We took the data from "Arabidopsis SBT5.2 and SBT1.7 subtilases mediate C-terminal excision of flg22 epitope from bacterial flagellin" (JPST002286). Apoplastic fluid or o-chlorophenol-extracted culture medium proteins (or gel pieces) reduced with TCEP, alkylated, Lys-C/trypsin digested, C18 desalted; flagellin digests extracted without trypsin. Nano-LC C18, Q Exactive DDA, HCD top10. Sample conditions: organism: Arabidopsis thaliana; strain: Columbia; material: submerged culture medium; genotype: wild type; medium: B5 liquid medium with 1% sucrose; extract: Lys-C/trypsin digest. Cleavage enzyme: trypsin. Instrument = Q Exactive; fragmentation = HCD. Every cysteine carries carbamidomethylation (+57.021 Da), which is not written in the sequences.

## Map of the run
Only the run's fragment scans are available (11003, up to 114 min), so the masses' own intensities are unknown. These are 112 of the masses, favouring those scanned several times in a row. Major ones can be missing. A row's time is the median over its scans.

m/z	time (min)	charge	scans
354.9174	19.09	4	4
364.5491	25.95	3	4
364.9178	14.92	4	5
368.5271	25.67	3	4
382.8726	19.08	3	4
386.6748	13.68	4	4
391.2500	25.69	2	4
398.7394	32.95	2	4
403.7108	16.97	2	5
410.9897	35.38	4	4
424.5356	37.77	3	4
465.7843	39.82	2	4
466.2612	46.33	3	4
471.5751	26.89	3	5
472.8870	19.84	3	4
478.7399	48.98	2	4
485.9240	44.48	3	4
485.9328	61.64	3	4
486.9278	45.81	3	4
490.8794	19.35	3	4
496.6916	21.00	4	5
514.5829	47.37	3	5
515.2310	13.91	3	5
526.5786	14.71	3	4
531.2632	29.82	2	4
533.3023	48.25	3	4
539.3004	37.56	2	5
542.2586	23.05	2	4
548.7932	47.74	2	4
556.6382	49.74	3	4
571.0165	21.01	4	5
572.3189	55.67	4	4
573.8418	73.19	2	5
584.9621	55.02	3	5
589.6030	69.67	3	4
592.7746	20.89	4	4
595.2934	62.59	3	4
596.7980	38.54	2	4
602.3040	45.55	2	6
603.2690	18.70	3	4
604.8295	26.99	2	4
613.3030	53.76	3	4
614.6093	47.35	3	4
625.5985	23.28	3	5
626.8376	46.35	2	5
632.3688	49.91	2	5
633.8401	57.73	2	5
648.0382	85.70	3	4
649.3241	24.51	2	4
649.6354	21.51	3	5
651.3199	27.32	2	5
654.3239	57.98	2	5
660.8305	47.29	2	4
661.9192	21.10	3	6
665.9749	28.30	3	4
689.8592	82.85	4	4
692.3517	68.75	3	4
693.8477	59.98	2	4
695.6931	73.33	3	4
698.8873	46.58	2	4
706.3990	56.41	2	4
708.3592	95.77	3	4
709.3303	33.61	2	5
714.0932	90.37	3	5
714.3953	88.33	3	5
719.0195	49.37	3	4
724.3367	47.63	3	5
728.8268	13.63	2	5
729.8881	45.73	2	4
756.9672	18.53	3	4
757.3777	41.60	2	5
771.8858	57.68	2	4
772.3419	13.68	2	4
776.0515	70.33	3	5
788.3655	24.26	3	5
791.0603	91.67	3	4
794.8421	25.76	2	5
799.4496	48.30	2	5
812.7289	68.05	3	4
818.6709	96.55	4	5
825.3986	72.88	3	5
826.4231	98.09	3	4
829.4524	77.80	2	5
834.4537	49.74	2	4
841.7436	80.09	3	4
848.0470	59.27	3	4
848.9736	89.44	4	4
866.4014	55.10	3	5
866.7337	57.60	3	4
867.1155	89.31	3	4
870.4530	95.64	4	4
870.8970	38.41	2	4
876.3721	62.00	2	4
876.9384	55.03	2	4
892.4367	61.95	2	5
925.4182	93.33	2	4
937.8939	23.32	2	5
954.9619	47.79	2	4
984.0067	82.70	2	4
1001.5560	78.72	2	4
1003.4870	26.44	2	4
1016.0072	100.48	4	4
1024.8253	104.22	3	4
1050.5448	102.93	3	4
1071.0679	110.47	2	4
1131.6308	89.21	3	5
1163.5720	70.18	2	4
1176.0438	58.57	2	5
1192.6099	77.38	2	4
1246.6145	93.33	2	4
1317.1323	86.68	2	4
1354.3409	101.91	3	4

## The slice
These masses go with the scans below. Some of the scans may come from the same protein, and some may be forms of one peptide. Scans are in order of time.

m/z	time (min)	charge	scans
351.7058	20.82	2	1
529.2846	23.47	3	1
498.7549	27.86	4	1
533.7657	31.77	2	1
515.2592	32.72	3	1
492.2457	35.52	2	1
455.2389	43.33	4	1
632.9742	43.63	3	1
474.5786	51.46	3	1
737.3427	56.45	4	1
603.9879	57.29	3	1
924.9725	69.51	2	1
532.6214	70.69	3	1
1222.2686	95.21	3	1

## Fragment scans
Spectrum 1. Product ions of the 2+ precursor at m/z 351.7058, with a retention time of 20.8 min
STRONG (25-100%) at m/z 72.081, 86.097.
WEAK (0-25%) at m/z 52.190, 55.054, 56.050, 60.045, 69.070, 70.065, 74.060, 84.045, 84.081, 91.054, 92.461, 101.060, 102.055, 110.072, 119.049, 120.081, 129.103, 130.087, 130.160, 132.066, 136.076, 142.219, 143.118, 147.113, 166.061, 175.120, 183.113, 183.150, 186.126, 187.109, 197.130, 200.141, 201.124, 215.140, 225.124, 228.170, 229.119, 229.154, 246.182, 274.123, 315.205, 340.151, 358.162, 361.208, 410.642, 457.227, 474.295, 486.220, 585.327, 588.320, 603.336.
Peak identities: none made
Peptide candidates: unassigned

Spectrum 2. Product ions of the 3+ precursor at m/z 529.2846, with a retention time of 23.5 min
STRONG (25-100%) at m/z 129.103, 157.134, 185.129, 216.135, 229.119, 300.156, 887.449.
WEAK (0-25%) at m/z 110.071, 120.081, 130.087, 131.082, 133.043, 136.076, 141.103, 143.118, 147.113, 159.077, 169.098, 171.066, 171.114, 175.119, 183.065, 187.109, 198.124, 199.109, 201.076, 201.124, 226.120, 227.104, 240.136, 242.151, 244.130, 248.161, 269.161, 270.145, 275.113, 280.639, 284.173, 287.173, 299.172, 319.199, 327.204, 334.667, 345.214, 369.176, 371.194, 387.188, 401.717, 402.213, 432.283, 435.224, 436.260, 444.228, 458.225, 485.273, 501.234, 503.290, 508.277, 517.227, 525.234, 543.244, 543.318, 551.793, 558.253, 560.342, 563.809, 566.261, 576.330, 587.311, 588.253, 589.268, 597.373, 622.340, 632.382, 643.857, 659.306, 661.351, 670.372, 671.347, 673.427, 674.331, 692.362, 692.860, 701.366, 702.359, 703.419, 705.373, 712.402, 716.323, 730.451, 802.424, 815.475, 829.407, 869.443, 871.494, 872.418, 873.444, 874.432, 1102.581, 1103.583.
Peak identities:
ion	m/z
y(1)	147.11
y(2)	248.16
y(3)	345.21
y(7)	661.35
y(9)	887.45
y(9)^2	444.23
y(10)^2	508.28
y(11)	1102.58
y(11)^2	551.79
y(12)^2	587.31
y(13)^2	643.86
y(14)^2	701.37
b(2)	185.13
b(3)	300.16
y(1)-H2O	129.10
y(1)-NH3	130.09
y(3)-H2O	327.20
y(5)-H2O	485.27
y(8)-NH3^2	387.19
y(9)-H2O	869.44
y(9)-H2O^2	435.22
y(14)-H2O^2	692.36
y(14)-NH3^2	692.86
a(2)	157.13
AS-CO internal	131.08
AS internal	159.08
TP-CO internal	171.11
SK-H2O internal	198.12
TP internal	199.11
LD-CO internal	201.12
SK internal	216.14
PE internal	227.10
LD internal	229.12
ASK-H2O internal	269.16
ASK internal	287.17
PEGTGT internal	543.24
y(11)+i	1103.58
Peptide candidates:
- ALDLASKPEGTGTPTK (prob. 99%)
From: Uncharacterized protein At2g37660, chloroplastic (At2g37660, O80934, Arabidopsis thaliana)

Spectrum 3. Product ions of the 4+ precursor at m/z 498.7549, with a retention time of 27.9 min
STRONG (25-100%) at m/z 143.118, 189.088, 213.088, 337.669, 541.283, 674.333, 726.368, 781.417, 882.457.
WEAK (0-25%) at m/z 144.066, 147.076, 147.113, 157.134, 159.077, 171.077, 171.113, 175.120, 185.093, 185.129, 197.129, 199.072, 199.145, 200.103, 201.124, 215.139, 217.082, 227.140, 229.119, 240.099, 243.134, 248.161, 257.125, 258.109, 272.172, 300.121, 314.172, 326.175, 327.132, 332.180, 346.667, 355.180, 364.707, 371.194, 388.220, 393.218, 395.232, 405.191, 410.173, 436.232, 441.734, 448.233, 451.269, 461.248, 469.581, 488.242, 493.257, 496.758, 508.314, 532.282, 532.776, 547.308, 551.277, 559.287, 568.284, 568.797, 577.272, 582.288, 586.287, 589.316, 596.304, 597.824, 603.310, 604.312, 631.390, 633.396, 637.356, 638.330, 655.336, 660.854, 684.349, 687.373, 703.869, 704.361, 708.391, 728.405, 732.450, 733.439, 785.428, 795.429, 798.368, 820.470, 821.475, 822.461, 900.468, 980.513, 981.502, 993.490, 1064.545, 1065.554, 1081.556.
Peak identities:
ion	m/z
y(1)	147.11
y(2)	248.16
y(3)	395.23
y(4)	532.28
y(5)	589.32
y(6)	726.37
y(8)	882.46
y(8)^2	441.73
y(10)	1081.56
y(10)^2	541.28
y(11)^2	597.82
y(12)^2	655.34
y(13)^2	703.87
y(13)^3	469.58
b(2)	243.13
b(3)	371.19
b(5)	586.29
b(7)	798.37
b(16)^3	582.29
y(6)-NH3^2	355.18
y(9)-NH3	993.49
y(9)-H2O^2	496.76
y(10)-NH3	1064.55
y(10)-NH3^2	532.78
a(2)	215.14
AQG internal	257.13
SPD internal	300.12
PDI internal	326.18
y(10)-NH3+i	1065.55
Peptide candidates:
- IEQQSPDIAQGVHGHFTK (prob. 99%)
From: S-adenosylmethionine synthase 1 (SAM1, P23686, Arabidopsis thaliana) (or a close relative)

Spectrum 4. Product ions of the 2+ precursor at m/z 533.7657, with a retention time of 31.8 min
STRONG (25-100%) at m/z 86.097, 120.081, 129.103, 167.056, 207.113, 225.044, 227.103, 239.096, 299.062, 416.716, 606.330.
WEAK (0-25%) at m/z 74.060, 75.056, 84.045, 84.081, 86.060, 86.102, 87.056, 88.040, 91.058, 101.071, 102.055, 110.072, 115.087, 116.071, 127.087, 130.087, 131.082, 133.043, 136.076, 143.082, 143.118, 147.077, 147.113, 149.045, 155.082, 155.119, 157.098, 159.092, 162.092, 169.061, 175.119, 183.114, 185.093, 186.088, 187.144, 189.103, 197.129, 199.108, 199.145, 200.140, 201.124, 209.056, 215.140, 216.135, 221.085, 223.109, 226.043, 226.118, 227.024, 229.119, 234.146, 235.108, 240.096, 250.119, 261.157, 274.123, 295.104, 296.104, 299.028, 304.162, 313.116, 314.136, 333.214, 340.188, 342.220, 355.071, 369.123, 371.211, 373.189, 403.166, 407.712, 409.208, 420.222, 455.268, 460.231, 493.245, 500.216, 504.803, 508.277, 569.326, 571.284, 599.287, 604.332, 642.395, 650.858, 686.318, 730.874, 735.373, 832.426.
Peak identities:
ion	m/z
y(1)	147.11
y(2)	234.15
y(3)	333.21
y(4)	493.25
y(5)	606.33
y(6)	735.37
y(7)	832.43
y(7)^2	416.72
y(8)^2	460.23
b(2)	235.11
y(1)-H2O	129.10
y(1)-NH3	130.09
y(2)-H2O	216.14
y(7)-H2O^2	407.71
a(2)	207.11
SP-CO internal	157.10
SP internal	185.09
PE-CO internal	199.11
PE internal	227.10
IC internal	274.12
SPE internal	314.14
PEI internal	340.19
ICV internal	373.19
EIC internal	403.17
PEIC internal	500.22
PEICV internal	599.29
PEICVS internal	686.32
immonium E-H2O	84.05
immonium K-NH3	84.08
immonium L/I	86.10
immonium E	102.06
immonium F	120.08
immonium C(cam)	133.04
Peptide candidates:
- FSPEICVSK (prob. 99%)
From: Proline-rich protein 4 (PRP4, Q9T0I5, Arabidopsis thaliana)

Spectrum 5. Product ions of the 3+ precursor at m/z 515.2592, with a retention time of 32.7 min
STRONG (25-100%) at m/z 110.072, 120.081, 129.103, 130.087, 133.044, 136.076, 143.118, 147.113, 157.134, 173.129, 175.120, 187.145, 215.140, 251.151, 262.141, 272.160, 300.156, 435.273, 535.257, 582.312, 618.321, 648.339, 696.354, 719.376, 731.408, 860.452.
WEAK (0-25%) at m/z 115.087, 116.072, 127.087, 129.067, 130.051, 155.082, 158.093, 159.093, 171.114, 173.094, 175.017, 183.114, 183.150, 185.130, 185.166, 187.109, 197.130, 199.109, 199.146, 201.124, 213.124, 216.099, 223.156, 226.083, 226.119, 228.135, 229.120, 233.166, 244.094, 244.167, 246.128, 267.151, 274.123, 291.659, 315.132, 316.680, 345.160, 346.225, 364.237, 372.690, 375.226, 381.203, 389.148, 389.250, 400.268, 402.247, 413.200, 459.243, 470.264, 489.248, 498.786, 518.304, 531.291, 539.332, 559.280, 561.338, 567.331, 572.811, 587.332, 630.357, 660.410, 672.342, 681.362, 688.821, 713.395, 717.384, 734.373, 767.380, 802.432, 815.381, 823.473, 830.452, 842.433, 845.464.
Peak identities:
ion	m/z
y(1)	147.11
y(2)	262.14
y(3)	375.23
y(4)	535.26
y(5)	648.34
y(6)	719.38
b(2)	251.15
b(3)	364.24
b(4)	435.27
b(5)	582.31
b(5)^2	291.66
b(6)	696.35
b(7)^2	413.20
y(1)-H2O	129.10
y(1)-NH3	130.09
b(3)-H2O	346.23
a(2)	223.16
NEA internal	315.13
AIC internal	345.16
CID internal	389.15
immonium H	110.07
immonium C(cam)	133.04
Peptide candidates:
- HLLAM(ox)NEAICIDK (prob. 99%)
From: Beta-glucosidase 21 (BGLU21, Q9C525, Arabidopsis thaliana) (or a close relative)

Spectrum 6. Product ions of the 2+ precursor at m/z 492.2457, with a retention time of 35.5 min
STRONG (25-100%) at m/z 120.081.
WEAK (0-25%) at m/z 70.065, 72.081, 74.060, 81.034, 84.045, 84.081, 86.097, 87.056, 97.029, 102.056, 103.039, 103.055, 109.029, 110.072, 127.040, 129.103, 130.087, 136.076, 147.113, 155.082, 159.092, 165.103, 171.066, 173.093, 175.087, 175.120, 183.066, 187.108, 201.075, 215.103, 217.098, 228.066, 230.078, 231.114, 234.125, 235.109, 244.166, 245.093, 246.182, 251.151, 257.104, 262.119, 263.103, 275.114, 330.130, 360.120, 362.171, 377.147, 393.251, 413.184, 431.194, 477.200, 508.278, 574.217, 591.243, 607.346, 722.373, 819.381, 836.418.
Peak identities:
ion	m/z
y(1)	147.11
y(2)	246.18
y(3)	393.25
y(4)	508.28
y(5)	607.35
y(6)	722.37
y(7)	836.42
b(2)	262.12
b(3)	377.15
b(5)	591.24
y(1)-H2O	129.10
y(1)-NH3	130.09
b(2)-NH3	245.09
b(3)-NH3	360.12
b(5)-NH3	574.22
a(2)	234.13
DV-CO internal	187.11
DV internal	215.10
ND internal	230.08
DF-CO internal	235.11
DF internal	263.10
DVD internal	330.13
VDF internal	362.17
DVDF internal	477.20
immonium V	72.08
immonium K-NH3	84.08
immonium N	87.06
immonium F	120.08
Peptide candidates:
- FNDVDFVK (prob. 99%)
From: Thioredoxin H2 (TRX2, Q38879, Arabidopsis thaliana)

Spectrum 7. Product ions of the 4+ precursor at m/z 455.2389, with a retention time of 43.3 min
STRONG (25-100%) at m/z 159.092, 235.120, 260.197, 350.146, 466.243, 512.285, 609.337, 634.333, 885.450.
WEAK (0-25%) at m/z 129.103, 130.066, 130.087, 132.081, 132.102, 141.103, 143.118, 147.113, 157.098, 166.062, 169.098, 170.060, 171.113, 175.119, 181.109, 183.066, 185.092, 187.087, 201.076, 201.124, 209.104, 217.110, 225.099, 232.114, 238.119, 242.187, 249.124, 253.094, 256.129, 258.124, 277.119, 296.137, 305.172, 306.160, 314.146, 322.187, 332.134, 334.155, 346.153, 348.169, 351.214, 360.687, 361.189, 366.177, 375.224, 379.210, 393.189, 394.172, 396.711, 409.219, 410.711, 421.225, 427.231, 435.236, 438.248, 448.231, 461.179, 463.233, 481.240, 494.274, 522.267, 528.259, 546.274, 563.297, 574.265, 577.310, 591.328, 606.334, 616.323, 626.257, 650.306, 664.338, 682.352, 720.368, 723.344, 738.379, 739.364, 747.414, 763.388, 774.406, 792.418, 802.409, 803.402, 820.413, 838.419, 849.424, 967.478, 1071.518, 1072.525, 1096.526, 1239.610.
Peak identities:
ion	m/z
y(1)	147.11
y(2)	260.20
y(3)	375.22
y(4)	512.29
y(5)	609.34
y(5)^2	305.17
y(6)	738.38
y(7)	885.45
y(10)	1239.61
b(2)	171.11
b(8)	747.41
y(1)-H2O	129.10
y(1)-NH3	130.09
y(2)-H2O	242.19
y(4)-H2O	494.27
y(5)-H2O	591.33
y(6)-H2O	720.37
y(6)-H2O^2	360.69
a(2)	143.12
SPA-H2O internal	238.12
SPA internal	256.13
AHS internal	296.14
IAH internal	322.19
PHD internal	350.15
HDL internal	366.18
GIAH internal	379.21
AHSP internal	393.19
IAHS internal	409.22
PHDL internal	463.23
immonium W	159.09
Peptide candidates:
- IGIAHSPAWFEPHDLK (prob. 99%)
From: Beta-glucosidase 21 (BGLU21, Q9C525, Arabidopsis thaliana) (or a close relative)

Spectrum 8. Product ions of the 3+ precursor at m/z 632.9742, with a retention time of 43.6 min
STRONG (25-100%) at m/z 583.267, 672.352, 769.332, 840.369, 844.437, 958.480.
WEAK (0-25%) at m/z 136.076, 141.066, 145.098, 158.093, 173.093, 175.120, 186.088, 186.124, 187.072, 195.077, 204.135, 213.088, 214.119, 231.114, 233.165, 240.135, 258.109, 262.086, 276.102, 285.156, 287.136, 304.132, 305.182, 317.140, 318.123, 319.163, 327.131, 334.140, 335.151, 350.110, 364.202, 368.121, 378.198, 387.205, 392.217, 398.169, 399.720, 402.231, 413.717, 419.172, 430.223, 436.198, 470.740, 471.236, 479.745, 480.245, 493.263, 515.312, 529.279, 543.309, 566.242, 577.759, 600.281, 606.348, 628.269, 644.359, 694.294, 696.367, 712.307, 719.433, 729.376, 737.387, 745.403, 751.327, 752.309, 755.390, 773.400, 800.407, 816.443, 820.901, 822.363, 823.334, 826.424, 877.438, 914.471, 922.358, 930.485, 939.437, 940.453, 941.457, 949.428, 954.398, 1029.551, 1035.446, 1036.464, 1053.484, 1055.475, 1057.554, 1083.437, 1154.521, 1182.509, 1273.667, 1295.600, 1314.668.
Peak identities:
ion	m/z
y(1)	175.12
y(2)	335.15
y(3)	436.20
y(4)	583.27
y(5)	712.31
y(6)	769.33
y(7)	840.37
y(8)	939.44
y(9)	1053.48
b(2)	317.14
b(3)	430.22
b(4)	543.31
b(5)	672.35
b(6)	773.40
b(6)^2	387.21
b(7)	844.44
b(8)	958.48
b(8)^2	479.75
b(9)	1057.55
b(9)^2	529.28
y(1)-NH3	158.09
y(2)-NH3	318.12
y(3)-NH3	419.17
y(4)-NH3	566.24
y(5)-H2O	694.29
y(6)-H2O	751.33
y(6)-NH3	752.31
y(7)-H2O	822.36
y(9)-NH3	1036.46
b(6)-H2O	755.39
b(6)-H2O^2	378.20
b(7)-H2O	826.42
b(7)-H2O^2	413.72
b(8)-NH3	941.46
b(8)-H2O^2	470.74
a(3)	402.23
a(4)	515.31
a(5)	644.36
a(6)	745.40
a(7)	816.44
a(8)	930.49
a(9)	1029.55
TA-CO internal	145.10
TA internal	173.09
AN internal	186.09
NV-CO internal	186.12
GE internal	187.07
NV internal	214.12
AGE internal	258.11
TC internal	262.09
ANV internal	285.16
TAN internal	287.14
GEF internal	334.14
b(8)^2+i	480.25
Peptide candidates:
- RCILETANVAGEFTCR (prob. 99%)
From: PAR1 protein (At3g54040, A0A1I9LQ94, Arabidopsis thaliana)

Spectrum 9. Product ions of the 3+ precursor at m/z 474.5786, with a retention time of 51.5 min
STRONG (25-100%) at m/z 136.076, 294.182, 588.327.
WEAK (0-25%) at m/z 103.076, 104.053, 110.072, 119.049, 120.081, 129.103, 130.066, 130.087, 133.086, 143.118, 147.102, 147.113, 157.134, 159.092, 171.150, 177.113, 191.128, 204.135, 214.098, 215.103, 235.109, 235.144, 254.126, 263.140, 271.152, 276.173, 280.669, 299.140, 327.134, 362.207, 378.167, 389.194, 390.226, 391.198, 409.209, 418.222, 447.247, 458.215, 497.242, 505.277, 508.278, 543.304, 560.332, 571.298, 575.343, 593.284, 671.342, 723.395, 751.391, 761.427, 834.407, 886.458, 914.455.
Peak identities:
ion	m/z
y(1)	147.11
y(2)	294.18
y(3)	409.21
y(4)	508.28
y(5)	671.34
y(6)	834.41
b(2)	271.15
b(3)	418.22
b(5)	588.33
b(6)	751.39
b(7)	914.46
y(1)-H2O	129.10
y(1)-NH3	130.09
y(2)-H2O	276.17
y(3)-H2O	391.20
b(2)-NH3	254.13
b(4)-NH3	458.22
b(5)-NH3	571.30
a(3)	390.23
a(5)	560.33
a(6)	723.40
a(7)	886.46
VD internal	215.10
YV-CO internal	235.14
YV internal	263.14
YY-CO internal	299.14
YY internal	327.13
YVD internal	378.17
GLYY internal	497.24
immonium F	120.08
immonium Y	136.08
Peptide candidates:
- NRFGLYYVDFK (prob. 99%)
From: Beta-glucosidase 21 (BGLU21, Q9C525, Arabidopsis thaliana) (or a close relative)

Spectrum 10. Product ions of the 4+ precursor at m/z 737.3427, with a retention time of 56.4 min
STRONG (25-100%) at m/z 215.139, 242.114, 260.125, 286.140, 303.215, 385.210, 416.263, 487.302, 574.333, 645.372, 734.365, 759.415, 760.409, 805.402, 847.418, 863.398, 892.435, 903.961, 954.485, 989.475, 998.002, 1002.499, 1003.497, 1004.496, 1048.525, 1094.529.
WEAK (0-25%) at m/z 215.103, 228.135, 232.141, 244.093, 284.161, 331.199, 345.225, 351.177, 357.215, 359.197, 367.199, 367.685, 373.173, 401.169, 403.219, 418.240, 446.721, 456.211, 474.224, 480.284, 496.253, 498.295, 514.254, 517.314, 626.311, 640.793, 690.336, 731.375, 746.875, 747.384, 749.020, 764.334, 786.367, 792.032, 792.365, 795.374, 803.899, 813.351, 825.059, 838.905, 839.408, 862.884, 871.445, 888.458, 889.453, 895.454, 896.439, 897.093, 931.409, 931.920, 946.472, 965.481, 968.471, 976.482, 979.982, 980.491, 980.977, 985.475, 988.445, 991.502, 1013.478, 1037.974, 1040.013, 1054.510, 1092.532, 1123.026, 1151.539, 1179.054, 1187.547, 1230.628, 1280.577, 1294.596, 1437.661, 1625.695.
Peak identities:
ion	m/z
y(2)	303.22
y(3)	418.24
y(4)	517.31
y(5)	574.33
y(6)	734.37
y(6)^2	367.69
y(7)	805.40
y(8)	892.44
y(8)^2	446.72
y(9)	991.50
y(9)^2	496.25
y(10)	1151.54
y(11)	1280.58
y(11)^2	640.79
y(14)	1625.70
y(14)^2	813.35
y(15)^2	862.88
y(16)^2	931.41
y(17)^2	988.45
y(18)^2	1037.97
y(20)^2	1123.03
y(20)^3	749.02
y(21)^2	1187.55
y(21)^3	792.03
y(22)^3	825.06
y(23)^2	1294.60
y(23)^3	863.40
b(3)	260.13
b(4)	359.20
b(5)	474.22
b(3)-H2O	242.11
b(5)-H2O	456.21
a(4)	331.20
AVD internal	286.14
VNH internal	351.18
SAVD internal	373.17
AVDV internal	385.21
DVEG internal	401.17
y(21)^3+i	792.37
Peptide candidates:
- TSAVDVEGIVNHVETDECVSACGVDRK (prob. 99%)
From: PAR1 protein (At3g54040, A0A1I9LQ94, Arabidopsis thaliana)

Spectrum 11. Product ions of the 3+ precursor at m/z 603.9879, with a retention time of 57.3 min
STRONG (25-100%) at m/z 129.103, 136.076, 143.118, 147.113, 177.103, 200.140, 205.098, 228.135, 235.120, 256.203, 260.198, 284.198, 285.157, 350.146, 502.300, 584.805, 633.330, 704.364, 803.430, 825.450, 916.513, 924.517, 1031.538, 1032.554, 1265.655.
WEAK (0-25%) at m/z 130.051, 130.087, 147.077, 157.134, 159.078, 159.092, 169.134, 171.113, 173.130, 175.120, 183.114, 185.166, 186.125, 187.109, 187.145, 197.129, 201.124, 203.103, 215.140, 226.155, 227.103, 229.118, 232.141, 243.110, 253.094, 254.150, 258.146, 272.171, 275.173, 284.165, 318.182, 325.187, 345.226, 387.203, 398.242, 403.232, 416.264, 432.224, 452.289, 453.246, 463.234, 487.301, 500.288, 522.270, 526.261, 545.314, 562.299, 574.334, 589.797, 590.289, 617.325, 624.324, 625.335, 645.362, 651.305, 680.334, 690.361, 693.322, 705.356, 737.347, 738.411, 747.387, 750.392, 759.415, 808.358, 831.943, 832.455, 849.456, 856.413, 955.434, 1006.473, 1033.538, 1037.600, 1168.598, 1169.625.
Peak identities:
ion	m/z
y(1)	147.11
y(2)	260.20
y(5)	502.30
y(6)	617.33
y(7)	704.36
y(8)	803.43
y(9)	916.51
y(10)	1031.54
y(11)	1168.60
y(11)^2	584.81
y(12)	1265.66
y(12)^2	633.33
y(16)^2	831.94
b(2)	205.10
b(3)	318.18
b(4)	432.22
b(5)	545.31
y(1)-H2O	129.10
y(1)-NH3	130.09
y(12)-H2O^2	624.32
b(6)-NH3	625.34
a(2)	177.10
NGA internal	243.11
GLN internal	285.16
NIP internal	325.19
PHD internal	350.15
GLNI internal	398.24
IPHD internal	463.23
PHDIV internal	562.30
Peptide candidates:
- FGLNIPHDIVSDNGALK (prob. 99%)
From: Proline-rich protein 4 (PRP4, Q9T0I5, Arabidopsis thaliana)

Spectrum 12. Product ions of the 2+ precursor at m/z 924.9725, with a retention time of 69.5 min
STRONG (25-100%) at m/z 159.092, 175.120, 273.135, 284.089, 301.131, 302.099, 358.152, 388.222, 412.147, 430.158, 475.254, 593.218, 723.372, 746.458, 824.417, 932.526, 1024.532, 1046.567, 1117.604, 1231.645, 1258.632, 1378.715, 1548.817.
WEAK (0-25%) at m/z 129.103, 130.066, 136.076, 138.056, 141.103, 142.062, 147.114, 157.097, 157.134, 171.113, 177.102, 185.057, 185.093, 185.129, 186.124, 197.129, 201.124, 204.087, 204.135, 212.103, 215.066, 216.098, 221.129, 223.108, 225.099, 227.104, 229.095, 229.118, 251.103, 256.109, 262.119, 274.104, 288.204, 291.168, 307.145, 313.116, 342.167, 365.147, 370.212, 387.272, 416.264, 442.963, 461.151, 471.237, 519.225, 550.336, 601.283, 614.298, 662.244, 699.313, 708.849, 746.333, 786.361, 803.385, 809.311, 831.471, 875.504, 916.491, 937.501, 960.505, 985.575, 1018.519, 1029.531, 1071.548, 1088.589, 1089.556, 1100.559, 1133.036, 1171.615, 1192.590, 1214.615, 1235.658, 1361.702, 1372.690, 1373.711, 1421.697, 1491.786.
Peak identities:
ion	m/z
y(1)	175.12
y(2)	288.20
y(3)	387.27
y(4)	550.34
y(6)	746.46
y(7)	875.50
y(8)	932.53
y(9)	1046.57
y(10)	1117.60
y(11)	1231.65
y(12)	1378.72
y(14)	1548.82
b(2)	301.13
b(3)	358.15
b(4)	471.24
b(7)	803.39
y(9)-NH3	1029.53
y(11)-NH3	1214.62
b(5)-NH3	601.28
b(7)-NH3	786.36
a(2)	273.14
GL internal	171.11
PV internal	197.13
EP internal	227.10
FN internal	262.12
immonium Y	136.08
immonium W	159.09
Peptide candidates:
- NWGLFNANGEPVYVLR (prob. 99%)
From: Glucan endo-1,3-beta-glucosidase 2 (At1g66250, Q9C7U5, Arabidopsis thaliana)

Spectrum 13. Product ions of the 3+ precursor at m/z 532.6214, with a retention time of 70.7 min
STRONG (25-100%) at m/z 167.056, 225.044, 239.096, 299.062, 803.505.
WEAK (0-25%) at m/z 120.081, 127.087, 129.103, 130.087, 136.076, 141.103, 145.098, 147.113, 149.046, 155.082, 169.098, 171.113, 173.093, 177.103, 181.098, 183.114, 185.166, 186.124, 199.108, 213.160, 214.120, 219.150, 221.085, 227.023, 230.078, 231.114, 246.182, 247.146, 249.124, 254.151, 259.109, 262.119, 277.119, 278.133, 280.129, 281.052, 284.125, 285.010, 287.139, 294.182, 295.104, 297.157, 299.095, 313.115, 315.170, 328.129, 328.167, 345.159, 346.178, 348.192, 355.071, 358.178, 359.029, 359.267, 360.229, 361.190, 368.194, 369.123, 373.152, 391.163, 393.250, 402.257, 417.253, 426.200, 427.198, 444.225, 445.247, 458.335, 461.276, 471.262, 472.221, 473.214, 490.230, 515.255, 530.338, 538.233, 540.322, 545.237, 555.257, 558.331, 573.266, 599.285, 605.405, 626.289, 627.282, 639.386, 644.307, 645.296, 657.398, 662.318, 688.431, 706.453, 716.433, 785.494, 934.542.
Peak identities:
ion	m/z
y(1)	147.11
y(2)	246.18
y(3)	359.27
y(4)	458.34
y(5)	605.41
y(6)	706.45
y(7)	803.51
y(7)^2	402.26
y(8)	934.54
b(2)	277.12
b(3)	391.16
b(4)	490.23
b(6)	662.32
y(1)-H2O	129.10
y(1)-NH3	130.09
y(7)-H2O	785.49
y(7)-H2O^2	393.25
b(2)-H2O	259.11
b(3)-H2O	373.15
b(4)-H2O	472.22
b(5)-H2O	573.27
b(6)-H2O	644.31
b(6)-NH3	645.30
a(2)	249.12
NVT-H2O internal	297.16
NVT internal	315.17
PTF-H2O internal	328.17
PTF internal	346.18
TFV internal	348.19
FVL internal	360.23
FNV internal	361.19
PTFV internal	445.25
TFVL internal	461.28
PTFVL internal	558.33
PTFVLV internal	657.40
immonium F	120.08
Peptide candidates:
- EFNVTAMPTFVLVK (prob. 99%)
From: Thioredoxin H2 (TRX2, Q38879, Arabidopsis thaliana)

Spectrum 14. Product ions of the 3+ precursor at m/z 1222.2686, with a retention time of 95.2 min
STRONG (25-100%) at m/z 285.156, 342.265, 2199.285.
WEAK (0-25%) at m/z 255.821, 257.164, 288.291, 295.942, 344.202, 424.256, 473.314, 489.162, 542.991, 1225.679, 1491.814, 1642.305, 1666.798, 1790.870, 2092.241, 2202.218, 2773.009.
Peak identities:
ion	m/z
y(4)	473.31
y(11)	1225.68
b(3)	285.16
a(3)	257.16
Peptide candidates:
- NGIVPFVTVFHWDTPQDLEDEYGGFLSQNIVK (prob. 60%)
From: Beta-glucosidase 21 (BGLU21, Q9C525, Arabidopsis thaliana), if the peptide is right

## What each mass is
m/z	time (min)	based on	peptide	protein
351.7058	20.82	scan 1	not assigned	-
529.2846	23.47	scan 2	ALDLASKPEGTGTPTK	At2g37660
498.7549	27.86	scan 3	IEQQSPDIAQGVHGHFTK	SAM1 (or a close relative)
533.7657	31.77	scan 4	FSPEICVSK	PRP4
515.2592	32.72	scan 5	HLLAM(ox)NEAICIDK	BGLU21 (or a close relative)
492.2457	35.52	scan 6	FNDVDFVK	TRX2
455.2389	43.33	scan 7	IGIAHSPAWFEPHDLK	BGLU21 (or a close relative)
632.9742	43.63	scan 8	RCILETANVAGEFTCR	PAR1 protein (A0A1I9LQ94)
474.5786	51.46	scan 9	NRFGLYYVDFK	BGLU21 (or a close relative)
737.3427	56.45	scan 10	TSAVDVEGIVNHVETDECVSACGVDRK	PAR1 protein (A0A1I9LQ94)
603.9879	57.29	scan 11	FGLNIPHDIVSDNGALK	PRP4
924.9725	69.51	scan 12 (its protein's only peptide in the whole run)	NWGLFNANGEPVYVLR	At1g66250 (rests on one peptide)
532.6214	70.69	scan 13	EFNVTAMPTFVLVK	TRX2
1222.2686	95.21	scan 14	NGIVPFVTVFHWDTPQDLEDEYGGFLSQNIVK (uncertain)	BGLU21, if the peptide is right

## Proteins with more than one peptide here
- Scans 4 and 11: 2 peptides of Proline-rich protein 4 (PRP4, Q9T0I5, Arabidopsis thaliana). These scans cover residues 78-94 and 140-148 of its 448 residues.
- Scans 5, 7 and 9: 3 peptides of Beta-glucosidase 21 (BGLU21, Q9C525, Arabidopsis thaliana). These scans cover residues 268-283, 447-459 and 482-492 of its 524 residues. Each could also come from a close relative. Scan 14 may belong here too.
- Scans 6 and 13: 2 peptides of Thioredoxin H2 (TRX2, Q38879, Arabidopsis thaliana). These scans cover residues 76-83 and 95-108 of its 133 residues.
- Scans 8 and 10: 2 peptides of PAR1 protein (At3g54040, A0A1I9LQ94, Arabidopsis thaliana). These scans cover residues 102-144 of its 239 residues.